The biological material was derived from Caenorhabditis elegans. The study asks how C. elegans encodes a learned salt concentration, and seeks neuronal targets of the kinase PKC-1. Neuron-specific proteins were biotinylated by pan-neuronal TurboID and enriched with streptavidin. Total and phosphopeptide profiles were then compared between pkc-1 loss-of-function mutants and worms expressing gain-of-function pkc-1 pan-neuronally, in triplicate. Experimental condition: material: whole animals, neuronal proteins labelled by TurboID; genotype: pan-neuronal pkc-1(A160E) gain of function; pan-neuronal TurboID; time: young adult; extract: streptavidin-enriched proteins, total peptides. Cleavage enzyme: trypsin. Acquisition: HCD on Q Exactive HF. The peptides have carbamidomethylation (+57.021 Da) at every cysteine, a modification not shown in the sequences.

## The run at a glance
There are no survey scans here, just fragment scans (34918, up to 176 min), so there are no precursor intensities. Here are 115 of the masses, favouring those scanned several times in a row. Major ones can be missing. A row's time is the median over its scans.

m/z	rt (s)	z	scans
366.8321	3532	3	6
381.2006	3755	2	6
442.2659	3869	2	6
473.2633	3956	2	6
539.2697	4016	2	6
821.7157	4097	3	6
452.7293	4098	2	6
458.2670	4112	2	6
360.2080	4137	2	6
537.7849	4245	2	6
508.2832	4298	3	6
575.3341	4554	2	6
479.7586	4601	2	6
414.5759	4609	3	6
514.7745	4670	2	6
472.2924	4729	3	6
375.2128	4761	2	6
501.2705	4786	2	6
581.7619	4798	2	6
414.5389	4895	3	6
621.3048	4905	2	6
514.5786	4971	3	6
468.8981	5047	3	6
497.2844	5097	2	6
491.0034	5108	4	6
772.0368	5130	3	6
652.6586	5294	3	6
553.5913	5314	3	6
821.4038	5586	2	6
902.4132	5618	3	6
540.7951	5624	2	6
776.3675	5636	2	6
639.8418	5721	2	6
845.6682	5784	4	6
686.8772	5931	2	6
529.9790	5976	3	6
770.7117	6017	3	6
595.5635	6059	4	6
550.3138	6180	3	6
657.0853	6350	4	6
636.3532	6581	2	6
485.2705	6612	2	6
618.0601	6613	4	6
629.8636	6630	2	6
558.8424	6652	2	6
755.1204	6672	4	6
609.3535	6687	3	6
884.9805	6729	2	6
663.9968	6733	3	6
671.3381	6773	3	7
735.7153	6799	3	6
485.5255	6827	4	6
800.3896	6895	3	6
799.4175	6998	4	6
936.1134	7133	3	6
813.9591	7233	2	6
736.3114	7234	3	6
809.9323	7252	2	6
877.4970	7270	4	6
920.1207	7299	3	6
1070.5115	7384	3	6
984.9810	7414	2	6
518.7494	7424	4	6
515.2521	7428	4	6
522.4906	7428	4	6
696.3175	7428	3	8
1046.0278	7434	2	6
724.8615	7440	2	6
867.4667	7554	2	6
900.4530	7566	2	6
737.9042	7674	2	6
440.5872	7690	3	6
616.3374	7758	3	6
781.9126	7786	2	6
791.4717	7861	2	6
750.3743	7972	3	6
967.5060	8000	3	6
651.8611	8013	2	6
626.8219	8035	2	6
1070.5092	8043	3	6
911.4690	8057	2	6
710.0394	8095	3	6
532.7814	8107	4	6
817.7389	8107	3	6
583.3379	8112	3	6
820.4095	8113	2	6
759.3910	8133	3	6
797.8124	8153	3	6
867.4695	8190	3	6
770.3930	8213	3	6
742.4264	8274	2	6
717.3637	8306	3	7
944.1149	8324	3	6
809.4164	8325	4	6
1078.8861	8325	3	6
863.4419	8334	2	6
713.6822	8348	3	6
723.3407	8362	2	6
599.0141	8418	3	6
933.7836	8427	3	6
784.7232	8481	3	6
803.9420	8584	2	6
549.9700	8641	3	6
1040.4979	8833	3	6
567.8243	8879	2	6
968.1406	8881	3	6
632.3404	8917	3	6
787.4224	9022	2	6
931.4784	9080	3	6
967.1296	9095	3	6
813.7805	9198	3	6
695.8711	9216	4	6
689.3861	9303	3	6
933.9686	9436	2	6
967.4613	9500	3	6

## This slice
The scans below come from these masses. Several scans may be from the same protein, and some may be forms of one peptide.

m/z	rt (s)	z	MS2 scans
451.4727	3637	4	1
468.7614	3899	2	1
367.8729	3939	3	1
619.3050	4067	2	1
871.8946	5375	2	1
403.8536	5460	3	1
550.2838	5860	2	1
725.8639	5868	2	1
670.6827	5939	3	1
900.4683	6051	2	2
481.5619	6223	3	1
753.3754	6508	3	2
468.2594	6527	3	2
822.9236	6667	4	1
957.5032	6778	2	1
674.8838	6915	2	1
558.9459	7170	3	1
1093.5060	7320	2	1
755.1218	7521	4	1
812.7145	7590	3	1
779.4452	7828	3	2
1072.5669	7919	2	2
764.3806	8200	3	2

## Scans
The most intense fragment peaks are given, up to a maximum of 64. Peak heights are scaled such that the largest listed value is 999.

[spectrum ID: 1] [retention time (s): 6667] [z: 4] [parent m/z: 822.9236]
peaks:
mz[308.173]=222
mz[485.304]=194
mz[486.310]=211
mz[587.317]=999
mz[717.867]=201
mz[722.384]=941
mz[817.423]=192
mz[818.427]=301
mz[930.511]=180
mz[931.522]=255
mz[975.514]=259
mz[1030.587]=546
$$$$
Identified fragments: 587.317 is y6 | 975.514 is y9 | 308.173 is b3 | 722.384 is b7 | 818.427 is parent-H2O 4+
First choice: HGLVTVDPTNEKFDPNLHEAVFQIPSANAK (prob. 0.60)

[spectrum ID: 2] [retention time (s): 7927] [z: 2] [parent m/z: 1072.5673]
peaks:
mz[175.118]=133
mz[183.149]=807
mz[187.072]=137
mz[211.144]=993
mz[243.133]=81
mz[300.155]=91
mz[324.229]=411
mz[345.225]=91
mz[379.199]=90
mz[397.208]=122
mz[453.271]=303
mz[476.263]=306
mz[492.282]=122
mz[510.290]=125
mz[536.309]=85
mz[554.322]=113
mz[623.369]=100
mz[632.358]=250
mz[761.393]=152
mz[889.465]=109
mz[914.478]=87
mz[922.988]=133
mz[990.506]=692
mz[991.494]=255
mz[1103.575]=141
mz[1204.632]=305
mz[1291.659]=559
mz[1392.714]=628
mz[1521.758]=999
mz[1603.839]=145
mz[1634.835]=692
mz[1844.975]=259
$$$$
Identified fragments: 175.118 is y1 | 345.225 is y3 | 476.263 is y4 | 632.358 is y6 | 761.393 is y7 | 889.465 is y8 | 990.506 is y9 | 1103.575 is y10 | 1204.632 is y11 | 1291.659 is y12 | 1392.714 is y13 | 1521.758 is y14 | 1634.835 is y15 | 1844.975 is y17 | 922.988 is y17 2+ | 187.072 is b2 | 300.155 is b3 | 397.208 is b4 | 510.290 is b5 | 623.369 is b6 | 914.478 is y17-NH3 2+ | 379.199 is b4-H2O | 492.282 is b5-H2O | 183.149 is internal IP-CO | 211.144 is internal IP | 243.133 is internal IE | 324.229 is internal IPI | 453.271 is internal PIIE
First choice: EGIPIIETSTLTQEGVMGLR (prob. 0.99)

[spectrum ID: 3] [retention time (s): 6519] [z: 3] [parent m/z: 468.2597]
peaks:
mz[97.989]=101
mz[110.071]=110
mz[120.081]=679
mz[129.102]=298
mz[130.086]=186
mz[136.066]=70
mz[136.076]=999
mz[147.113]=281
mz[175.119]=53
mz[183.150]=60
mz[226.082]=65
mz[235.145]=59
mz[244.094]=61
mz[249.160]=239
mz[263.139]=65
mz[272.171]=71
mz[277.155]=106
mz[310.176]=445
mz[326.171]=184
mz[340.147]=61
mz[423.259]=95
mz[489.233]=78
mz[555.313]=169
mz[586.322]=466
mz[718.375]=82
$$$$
Identified fragments: 147.113 is y1 | 310.176 is y2 | 423.259 is y3 | 586.322 is y4 | 555.313 is b5 | 718.375 is b6 | 129.102 is y1-H2O | 130.086 is y1-NH3 | 235.145 is internal YV-CO | 249.160 is internal YL-CO | 263.139 is internal YV | 277.155 is internal YL | 326.171 is internal PLD | 489.233 is internal PLDY | 136.076 is Y immonium
First choice: KTPLDYVYLYK (prob. 0.99)

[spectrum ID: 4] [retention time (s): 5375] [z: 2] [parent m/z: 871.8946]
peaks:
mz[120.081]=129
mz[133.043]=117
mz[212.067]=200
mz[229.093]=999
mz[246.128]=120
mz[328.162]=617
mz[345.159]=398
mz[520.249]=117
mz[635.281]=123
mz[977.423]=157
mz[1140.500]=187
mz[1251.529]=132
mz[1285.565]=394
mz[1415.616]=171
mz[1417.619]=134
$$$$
Identified fragments: 520.249 is y4 | 635.281 is y5 | 977.423 is y8 | 1140.500 is y9 | 1415.616 is y11 | 229.093 is b2 | 328.162 is b3 | 1251.529 is y10-NH3 | 212.067 is b2-NH3 | 120.081 is F immonium | 133.043 is C(cam) immonium
First choice: NNVFQYNEVDCNVK (prob. 0.90)

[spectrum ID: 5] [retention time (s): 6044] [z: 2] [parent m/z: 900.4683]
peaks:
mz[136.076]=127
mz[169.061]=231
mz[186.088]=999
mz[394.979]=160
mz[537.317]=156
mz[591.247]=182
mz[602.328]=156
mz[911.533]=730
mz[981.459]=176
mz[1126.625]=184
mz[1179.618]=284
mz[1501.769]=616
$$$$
Identified fragments: 602.328 is y5 | 911.533 is y8 | 1126.625 is y10 | 1501.769 is y13 | 186.088 is b2 | 169.061 is b2-NH3 | 591.247 is internal PDYSQ | 136.076 is Y immonium
First choice: GQLPDYSQPIVLNAER (prob. 0.90)

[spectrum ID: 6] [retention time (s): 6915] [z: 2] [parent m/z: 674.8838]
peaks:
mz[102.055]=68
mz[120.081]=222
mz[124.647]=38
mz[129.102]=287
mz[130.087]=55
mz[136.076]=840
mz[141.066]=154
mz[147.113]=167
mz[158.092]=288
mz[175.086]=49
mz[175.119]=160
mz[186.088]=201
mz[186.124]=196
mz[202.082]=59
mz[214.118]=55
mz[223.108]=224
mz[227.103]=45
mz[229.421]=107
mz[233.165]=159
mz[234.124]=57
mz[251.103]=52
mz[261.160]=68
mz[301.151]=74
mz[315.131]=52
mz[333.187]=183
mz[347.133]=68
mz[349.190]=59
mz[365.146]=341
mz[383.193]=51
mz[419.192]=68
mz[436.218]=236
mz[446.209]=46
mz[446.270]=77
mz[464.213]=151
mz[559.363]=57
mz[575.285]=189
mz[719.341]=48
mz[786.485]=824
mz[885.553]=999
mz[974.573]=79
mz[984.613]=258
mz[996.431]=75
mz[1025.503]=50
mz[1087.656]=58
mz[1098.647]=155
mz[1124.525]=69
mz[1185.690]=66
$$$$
Identified fragments: 175.119 is y1 | 333.187 is y3 | 446.270 is y4 | 559.363 is y5 | 786.485 is y7 | 885.553 is y8 | 984.613 is y9 | 1098.647 is y10 | 1185.690 is y11 | 251.103 is b2 | 365.146 is b3 | 464.213 is b4 | 158.092 is y1-NH3 | 347.133 is b3-H2O | 446.209 is b4-H2O | 223.108 is a2 | 436.218 is a4 | 186.124 is internal NV-CO | 202.082 is internal SN | 214.118 is internal NV | 301.151 is internal SNV | 136.076 is Y immonium
First choice: YSNVVINLIGTR (prob. 0.99)
Apparently also in the isolation window: NAESAIEALKEYEPEMAK, charge 3, m/z 674.99; its peaks: 147.113 is y1 | 186.088 is b2 | 315.131 is b3 | 349.190 is y3 | 575.285 is y5 | 996.431 is y8 | 1124.525 is y9

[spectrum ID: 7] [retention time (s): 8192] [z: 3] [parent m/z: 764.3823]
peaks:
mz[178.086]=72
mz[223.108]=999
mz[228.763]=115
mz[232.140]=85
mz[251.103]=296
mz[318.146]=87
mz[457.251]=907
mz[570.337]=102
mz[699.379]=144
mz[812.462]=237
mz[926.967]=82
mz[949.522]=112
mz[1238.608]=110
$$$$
Identified fragments: 232.140 is y2 | 457.251 is y4 | 570.337 is y5 | 699.379 is y6 | 812.462 is y7 | 949.522 is y8 | 251.103 is b2 | 223.108 is a2
First choice: SYTSFLQQVCQHLEIPQGR (prob. 0.90)

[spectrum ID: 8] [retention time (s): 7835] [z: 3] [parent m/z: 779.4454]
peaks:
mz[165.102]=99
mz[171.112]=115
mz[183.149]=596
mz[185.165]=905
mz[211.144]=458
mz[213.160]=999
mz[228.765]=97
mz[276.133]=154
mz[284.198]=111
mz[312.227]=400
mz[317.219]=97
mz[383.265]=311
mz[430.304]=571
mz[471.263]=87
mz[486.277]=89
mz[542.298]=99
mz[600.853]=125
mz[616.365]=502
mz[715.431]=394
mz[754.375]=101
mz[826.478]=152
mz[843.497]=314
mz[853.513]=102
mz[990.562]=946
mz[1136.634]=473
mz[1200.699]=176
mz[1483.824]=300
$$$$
Identified fragments: 317.219 is y3 | 430.304 is y4 | 616.365 is y6 | 715.431 is y7 | 843.497 is y8 | 990.562 is y9 | 1200.699 is y11 | 600.853 is y11 2+ | 1483.824 is y14 | 213.160 is b2 | 312.227 is b3 | 383.265 is b4 | 853.513 is b8 | 1136.634 is b11 | 826.478 is y8-NH3 | 185.165 is a2 | 171.112 is internal VA | 183.149 is internal PI-CO | 211.144 is internal PI | 276.133 is internal FQ | 284.198 is internal IVA
First choice: VIVAINKDPDAPIFQVADIGLK (prob. 0.99)

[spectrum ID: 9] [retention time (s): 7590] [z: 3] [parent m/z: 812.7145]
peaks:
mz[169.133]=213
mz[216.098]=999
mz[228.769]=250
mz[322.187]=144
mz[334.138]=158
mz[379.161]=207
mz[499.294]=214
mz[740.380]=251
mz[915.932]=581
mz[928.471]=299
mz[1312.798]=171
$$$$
Identified fragments: 499.294 is y4 | 928.471 is y7 | 216.098 is b2 | 379.161 is b3
First choice: TNYIDPWDEFNIHEYPVQR (prob. 0.60)

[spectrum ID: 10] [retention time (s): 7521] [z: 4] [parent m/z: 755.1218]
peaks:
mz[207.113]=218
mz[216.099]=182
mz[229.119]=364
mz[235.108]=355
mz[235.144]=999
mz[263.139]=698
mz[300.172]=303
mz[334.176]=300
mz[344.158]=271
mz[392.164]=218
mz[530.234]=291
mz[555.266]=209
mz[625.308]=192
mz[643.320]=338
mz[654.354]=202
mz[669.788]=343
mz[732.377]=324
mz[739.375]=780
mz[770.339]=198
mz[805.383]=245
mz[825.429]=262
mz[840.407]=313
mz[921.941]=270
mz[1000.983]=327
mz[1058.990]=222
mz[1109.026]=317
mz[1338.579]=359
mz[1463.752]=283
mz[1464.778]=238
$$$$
Identified fragments: 1463.752 is y11 | 732.377 is y11 2+ | 840.407 is y13 2+ | 921.941 is y14 2+ | 1000.983 is y16 2+ | 1109.026 is y18 2+ | 263.139 is b2 | 334.176 is b3 | 235.144 is a2
First choice: VYAALSPVTDGTYSEPDFHRLEFFQK (prob. 0.90)

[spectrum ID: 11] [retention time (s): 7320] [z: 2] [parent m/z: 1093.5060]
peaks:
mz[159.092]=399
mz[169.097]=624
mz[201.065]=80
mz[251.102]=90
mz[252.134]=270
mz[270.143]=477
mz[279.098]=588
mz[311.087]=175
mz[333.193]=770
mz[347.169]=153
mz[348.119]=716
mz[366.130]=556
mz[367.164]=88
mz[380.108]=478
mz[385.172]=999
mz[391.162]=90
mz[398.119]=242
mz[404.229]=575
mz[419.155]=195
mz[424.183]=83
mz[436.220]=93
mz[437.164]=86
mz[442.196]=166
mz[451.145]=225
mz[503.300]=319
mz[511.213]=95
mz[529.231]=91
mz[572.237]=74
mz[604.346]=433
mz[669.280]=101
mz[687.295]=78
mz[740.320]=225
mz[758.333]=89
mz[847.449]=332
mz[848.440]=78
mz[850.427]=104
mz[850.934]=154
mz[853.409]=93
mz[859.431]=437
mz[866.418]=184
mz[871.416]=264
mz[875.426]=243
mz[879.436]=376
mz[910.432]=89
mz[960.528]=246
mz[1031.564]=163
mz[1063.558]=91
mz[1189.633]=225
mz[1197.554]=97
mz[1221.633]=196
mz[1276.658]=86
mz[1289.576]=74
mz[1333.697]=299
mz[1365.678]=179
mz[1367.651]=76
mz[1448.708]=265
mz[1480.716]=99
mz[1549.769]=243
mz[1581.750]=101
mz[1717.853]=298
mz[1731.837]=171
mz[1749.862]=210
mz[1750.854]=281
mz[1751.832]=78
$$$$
Identified fragments: -
First choice: unassigned

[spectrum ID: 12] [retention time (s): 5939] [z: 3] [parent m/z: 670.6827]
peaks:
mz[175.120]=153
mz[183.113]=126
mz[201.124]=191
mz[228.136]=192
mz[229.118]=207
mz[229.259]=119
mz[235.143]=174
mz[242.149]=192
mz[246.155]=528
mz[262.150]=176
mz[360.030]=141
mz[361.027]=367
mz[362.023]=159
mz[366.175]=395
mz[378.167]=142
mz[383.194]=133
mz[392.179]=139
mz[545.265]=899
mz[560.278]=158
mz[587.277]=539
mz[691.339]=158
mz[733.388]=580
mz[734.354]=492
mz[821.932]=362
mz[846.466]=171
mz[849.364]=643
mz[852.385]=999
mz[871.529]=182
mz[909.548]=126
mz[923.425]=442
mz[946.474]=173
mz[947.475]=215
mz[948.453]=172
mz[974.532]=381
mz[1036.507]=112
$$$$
Identified fragments: 175.120 is y1 | 262.150 is y2 | 545.265 is y5 | 852.385 is y8 | 923.425 is y9 | 1036.507 is y10 | 733.388 is b7 | 846.466 is b8 | 974.532 is b9 | 560.278 is b5-NH3 | 228.136 is internal AGV | 242.149 is internal LAG | 378.167 is internal VYD
First choice: KVYDAGVIQLAGSYPGESR (prob. 0.90)

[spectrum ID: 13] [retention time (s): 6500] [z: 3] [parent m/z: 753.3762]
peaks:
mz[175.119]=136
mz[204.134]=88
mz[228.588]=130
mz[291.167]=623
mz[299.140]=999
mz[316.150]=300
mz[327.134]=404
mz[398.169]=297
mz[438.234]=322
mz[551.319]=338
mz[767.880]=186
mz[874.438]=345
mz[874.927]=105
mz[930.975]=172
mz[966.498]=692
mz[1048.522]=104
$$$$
Identified fragments: 175.119 is y1 | 767.880 is y13 2+ | 874.438 is y15 2+ | 930.975 is y16 2+ | 966.498 is y17 2+ | 327.134 is b2 | 398.169 is b3 | 299.140 is a2 | 316.150 is internal DVT
First choice: YYALNVPLRDGVDDVTYER (prob. 0.90)

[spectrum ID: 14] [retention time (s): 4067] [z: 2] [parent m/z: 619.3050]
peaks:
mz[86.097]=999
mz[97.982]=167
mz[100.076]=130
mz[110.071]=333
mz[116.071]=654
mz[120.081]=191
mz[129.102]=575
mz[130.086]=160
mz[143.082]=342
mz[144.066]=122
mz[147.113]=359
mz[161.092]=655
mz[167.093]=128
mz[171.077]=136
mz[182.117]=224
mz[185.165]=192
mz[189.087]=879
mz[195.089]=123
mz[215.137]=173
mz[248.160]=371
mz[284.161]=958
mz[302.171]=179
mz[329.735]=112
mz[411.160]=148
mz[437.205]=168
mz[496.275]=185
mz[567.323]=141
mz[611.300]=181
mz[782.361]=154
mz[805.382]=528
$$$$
Identified fragments: -
First choice: no confident match

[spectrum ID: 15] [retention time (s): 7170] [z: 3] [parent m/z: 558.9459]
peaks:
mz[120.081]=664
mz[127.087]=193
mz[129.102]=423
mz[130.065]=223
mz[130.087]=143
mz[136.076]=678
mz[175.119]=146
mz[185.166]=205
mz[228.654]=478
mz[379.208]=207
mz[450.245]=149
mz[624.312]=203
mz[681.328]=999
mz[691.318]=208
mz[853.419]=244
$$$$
Identified fragments: 175.119 is y1 | 379.208 is y3 | 450.245 is y4 | 624.312 is y6 | 681.328 is y7 | 853.419 is y9 | 691.318 is b6-H2O | 120.081 is F immonium
First choice: QFNFTAITAGSSAFGR (prob. 0.90)

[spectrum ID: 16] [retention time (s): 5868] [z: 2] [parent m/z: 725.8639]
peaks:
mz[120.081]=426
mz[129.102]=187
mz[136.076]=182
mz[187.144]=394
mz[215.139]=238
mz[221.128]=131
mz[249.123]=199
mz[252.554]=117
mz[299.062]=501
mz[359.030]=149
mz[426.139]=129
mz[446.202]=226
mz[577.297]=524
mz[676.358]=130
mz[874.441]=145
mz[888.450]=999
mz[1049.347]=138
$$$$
Identified fragments: 577.297 is y5 | 676.358 is y6 | 888.450 is y8 | 249.123 is b2 | 874.441 is b8 | 129.102 is y1-H2O | 446.202 is b4-H2O | 221.128 is a2 | 120.081 is F immonium
First choice: FTNTVPDVPFDAK (prob. 0.90)

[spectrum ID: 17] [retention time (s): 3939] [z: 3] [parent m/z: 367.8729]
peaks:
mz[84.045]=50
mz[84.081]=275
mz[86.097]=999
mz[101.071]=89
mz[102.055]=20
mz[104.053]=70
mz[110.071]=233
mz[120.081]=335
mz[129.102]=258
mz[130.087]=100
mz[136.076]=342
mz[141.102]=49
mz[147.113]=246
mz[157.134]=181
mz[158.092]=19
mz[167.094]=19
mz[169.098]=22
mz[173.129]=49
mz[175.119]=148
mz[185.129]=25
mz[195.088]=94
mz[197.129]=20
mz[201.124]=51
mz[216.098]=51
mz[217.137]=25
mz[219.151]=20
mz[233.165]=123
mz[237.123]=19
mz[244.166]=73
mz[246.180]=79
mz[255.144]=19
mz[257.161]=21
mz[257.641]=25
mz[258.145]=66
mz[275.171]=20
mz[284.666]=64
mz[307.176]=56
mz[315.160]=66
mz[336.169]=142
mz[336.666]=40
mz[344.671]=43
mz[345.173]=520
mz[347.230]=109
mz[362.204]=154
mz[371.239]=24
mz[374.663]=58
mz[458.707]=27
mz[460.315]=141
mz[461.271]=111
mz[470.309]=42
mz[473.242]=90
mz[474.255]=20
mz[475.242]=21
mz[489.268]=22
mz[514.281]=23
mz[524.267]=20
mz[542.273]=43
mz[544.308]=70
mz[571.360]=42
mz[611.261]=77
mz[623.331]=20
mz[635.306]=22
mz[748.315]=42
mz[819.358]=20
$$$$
Identified fragments: 147.113 is y1 | 275.171 is y2 | 362.204 is y3 | 461.271 is y4 | 542.273 is b5 | 129.102 is y1-H2O | 130.087 is y1-NH3 | 257.161 is y2-H2O | 258.145 is y2-NH3 | 345.173 is y3-NH3 | 524.267 is b5-H2O | 623.331 is b6-H2O | 514.281 is a5 | 167.094 is internal GH-CO | 195.088 is internal GH | 216.098 is internal SQ | 84.045 is Q-NH3 immonium | 84.081 is K-NH3 immonium | 86.097 is L/I immonium | 101.071 is Q immonium | 110.071 is H immonium | 120.081 is F immonium
First choice: IGHSFVVSQK (prob. 0.99)

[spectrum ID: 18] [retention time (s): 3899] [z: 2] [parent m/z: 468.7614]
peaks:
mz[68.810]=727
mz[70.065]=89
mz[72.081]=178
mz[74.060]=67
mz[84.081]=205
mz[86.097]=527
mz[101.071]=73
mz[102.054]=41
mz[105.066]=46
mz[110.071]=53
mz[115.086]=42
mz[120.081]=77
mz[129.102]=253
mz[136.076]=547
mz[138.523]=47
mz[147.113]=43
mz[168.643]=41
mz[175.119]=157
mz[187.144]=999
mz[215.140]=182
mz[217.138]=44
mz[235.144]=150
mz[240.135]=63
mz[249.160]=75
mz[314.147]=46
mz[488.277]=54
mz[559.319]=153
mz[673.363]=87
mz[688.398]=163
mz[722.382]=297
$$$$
Identified fragments: 147.113 is y1 | 488.277 is y5 | 559.319 is y6 | 722.382 is y7 | 215.140 is b2 | 129.102 is y1-H2O | 74.060 is a1 | 187.144 is a2 | 314.147 is internal AGNA | 72.081 is V immonium | 84.081 is K-NH3 immonium | 86.097 is L/I immonium | 136.076 is Y immonium
First choice: TLYAGNAVK (prob. 0.80)

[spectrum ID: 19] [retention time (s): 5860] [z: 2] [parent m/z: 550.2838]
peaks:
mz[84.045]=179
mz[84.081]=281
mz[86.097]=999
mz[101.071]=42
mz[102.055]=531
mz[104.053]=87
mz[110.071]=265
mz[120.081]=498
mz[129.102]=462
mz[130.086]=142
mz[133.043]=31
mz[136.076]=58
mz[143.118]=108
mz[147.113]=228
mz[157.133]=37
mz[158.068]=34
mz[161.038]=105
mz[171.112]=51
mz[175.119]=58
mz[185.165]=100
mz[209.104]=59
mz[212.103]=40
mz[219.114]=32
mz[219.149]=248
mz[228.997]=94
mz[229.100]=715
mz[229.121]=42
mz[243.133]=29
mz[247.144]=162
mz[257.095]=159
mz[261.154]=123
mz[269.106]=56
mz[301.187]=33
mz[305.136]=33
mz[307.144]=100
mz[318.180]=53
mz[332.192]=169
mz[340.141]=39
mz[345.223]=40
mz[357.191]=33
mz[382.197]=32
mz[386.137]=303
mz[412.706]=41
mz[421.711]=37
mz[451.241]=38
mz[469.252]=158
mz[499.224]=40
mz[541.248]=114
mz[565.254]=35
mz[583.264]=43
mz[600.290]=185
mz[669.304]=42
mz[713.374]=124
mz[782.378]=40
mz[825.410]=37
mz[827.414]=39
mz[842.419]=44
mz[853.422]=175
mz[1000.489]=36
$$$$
Identified fragments: 147.113 is y1 | 307.144 is y2 | 541.248 is y4 | 669.304 is y5 | 782.378 is y6 | 853.422 is y7 | 1000.489 is y8 | 247.144 is b2 | 318.180 is b3 | 129.102 is y1-H2O | 130.086 is y1-NH3 | 219.149 is a2 | 84.045 is Q-NH3 immonium | 84.081 is K-NH3 immonium | 86.097 is L/I immonium | 101.071 is Q immonium | 120.081 is F immonium | 133.043 is C(cam) immonium
First choice: VFAIQSFCK (prob. 0.99)

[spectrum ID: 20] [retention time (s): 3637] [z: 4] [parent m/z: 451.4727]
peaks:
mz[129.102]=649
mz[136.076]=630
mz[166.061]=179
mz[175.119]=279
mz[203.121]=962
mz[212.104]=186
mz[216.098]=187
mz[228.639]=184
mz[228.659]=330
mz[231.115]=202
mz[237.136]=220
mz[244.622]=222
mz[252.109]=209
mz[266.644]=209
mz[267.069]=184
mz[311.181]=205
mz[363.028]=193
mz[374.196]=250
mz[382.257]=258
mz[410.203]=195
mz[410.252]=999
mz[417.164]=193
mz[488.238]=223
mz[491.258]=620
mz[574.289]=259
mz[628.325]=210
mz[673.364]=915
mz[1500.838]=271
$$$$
Identified fragments: 175.119 is y1 | 491.258 is y4 | 628.325 is y5 | 574.289 is y9 2+ | 237.136 is b2 | 374.196 is b3 | 488.238 is b4 | 244.622 is b4 2+ | 136.076 is Y immonium
First choice: VHHNAPNEYLHSTQR (prob. 0.99)

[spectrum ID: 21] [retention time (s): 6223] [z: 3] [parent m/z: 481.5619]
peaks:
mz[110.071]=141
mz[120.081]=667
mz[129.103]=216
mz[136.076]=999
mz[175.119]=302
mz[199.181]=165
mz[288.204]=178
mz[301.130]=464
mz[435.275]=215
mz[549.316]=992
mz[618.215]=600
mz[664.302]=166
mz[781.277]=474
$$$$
Identified fragments: 175.119 is y1 | 288.204 is y2 | 435.275 is y3 | 549.316 is y4 | 301.130 is b2 | 618.215 is b5 | 781.277 is b6 | 110.071 is H immonium | 120.081 is F immonium | 136.076 is Y immonium
First choice: YHSDDYINFLR (prob. 0.99)

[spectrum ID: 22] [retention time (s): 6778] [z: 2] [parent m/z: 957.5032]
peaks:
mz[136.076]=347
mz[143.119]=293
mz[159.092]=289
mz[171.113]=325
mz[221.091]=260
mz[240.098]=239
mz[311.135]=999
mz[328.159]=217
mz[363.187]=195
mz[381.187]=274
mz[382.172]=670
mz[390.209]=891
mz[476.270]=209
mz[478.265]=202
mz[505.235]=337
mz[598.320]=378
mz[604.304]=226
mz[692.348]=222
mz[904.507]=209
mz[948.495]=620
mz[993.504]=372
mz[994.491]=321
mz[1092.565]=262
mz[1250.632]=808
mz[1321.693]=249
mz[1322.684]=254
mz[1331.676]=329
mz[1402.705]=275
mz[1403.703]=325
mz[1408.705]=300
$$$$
Identified fragments: 363.187 is y3 | 476.270 is y4 | 692.348 is y6 | 904.507 is y8 | 1331.676 is y12 | 1402.705 is y13 | 328.159 is b3 | 240.098 is b2-NH3 | 311.135 is b3-NH3 | 381.187 is b4-H2O | 382.172 is b4-NH3 | 948.495 is parent-H2O 2+ | 1403.703 is y13 M+1
First choice: QQAALANAQNLVTDISEK (prob. 0.90)

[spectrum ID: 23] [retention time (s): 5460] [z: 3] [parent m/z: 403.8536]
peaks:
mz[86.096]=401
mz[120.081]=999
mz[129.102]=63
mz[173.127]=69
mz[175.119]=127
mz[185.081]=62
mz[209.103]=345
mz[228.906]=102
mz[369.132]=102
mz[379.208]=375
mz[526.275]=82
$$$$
Identified fragments: 175.119 is y1 | 379.208 is y3 | 526.275 is y4 | 209.103 is b2 | 369.132 is b3 | 86.096 is L/I immonium | 120.081 is F immonium
First choice: AHCLSDFGFR (prob. 0.99)

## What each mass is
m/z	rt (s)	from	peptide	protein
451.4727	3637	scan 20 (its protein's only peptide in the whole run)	VHHNAPNEYLHSTQR	ndx-3 (rests on one peptide)
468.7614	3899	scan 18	TLYAGNAVK (uncertain)	F27D4.1, if the peptide is right
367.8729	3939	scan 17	IGHSFVVSQK	hcf-1
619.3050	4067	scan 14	unlabelled	-
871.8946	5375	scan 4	NNVFQYNEVDCNVK	pafo-1
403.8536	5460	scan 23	AHCLSDFGFR	nduf-9
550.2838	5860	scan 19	VFAIQSFCK	C34C12.8
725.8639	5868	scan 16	FTNTVPDVPFDAK	pafo-1
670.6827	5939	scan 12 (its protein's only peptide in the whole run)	KVYDAGVIQLAGSYPGESR	ttr-6 (rests on one peptide)
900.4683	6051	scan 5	GQLPDYSQPIVLNAER	Developmentally-regulated GTP-binding protein 1 (G5EGL2)
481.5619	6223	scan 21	YHSDDYINFLR	hda-3
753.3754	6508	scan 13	YYALNVPLRDGVDDVTYER	hda-3
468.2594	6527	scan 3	KTPLDYVYLYK	nduf-9
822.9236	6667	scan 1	HGLVTVDPTNEKFDPNLHEAVFQIPSANAK (uncertain)	C34C12.8, if the peptide is right
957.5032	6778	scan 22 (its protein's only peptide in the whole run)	QQAALANAQNLVTDISEK	tin-13 (rests on one peptide)
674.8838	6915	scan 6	YSNVVINLIGTR	nduf-9
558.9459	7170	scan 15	QFNFTAITAGSSAFGR	F27D4.1
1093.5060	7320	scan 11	unlabelled	-
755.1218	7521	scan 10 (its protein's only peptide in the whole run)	VYAALSPVTDGTYSEPDFHRLEFFQK	C33A12.3 (rests on one peptide)
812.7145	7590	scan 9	TNYIDPWDEFNIHEYPVQR (uncertain)	efk-1, if the peptide is right
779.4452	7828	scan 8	VIVAINKDPDAPIFQVADIGLK	F27D4.1
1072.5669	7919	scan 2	EGIPIIETSTLTQEGVMGLR	nog-1
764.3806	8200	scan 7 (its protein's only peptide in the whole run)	SYTSFLQQVCQHLEIPQGR	mrps-10 (rests on one peptide)

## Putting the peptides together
- Scans 3, 6 and 23: 3 peptides of NADH dehydrogenase [ubiquinone] 1 alpha subcomplex subunit 9, mitochondrial (nduf-9, Q9N3H3). These scans cover residues 128-139, 236-246 and 300-309 of its 431 residues.
- Scans 4 and 16: 2 peptides of RNA polymerase II-associated factor 1 homolog (pafo-1, P90783). These scans cover residues 25-37 and 308-321 of its 425 residues.
- Scans 8 and 15: 2 peptides of Probable electron transfer flavoprotein subunit alpha, mitochondrial (F27D4.1, Q93615). These scans cover residues 103-118 and 296-317 of its 332 residues. Scan 18 may belong here too.
- Scans 13 and 21: 2 peptides of Histone deacetylase (hda-3, G5ECH0). These scans cover residues 66-76 and 220-238 of its 465 residues.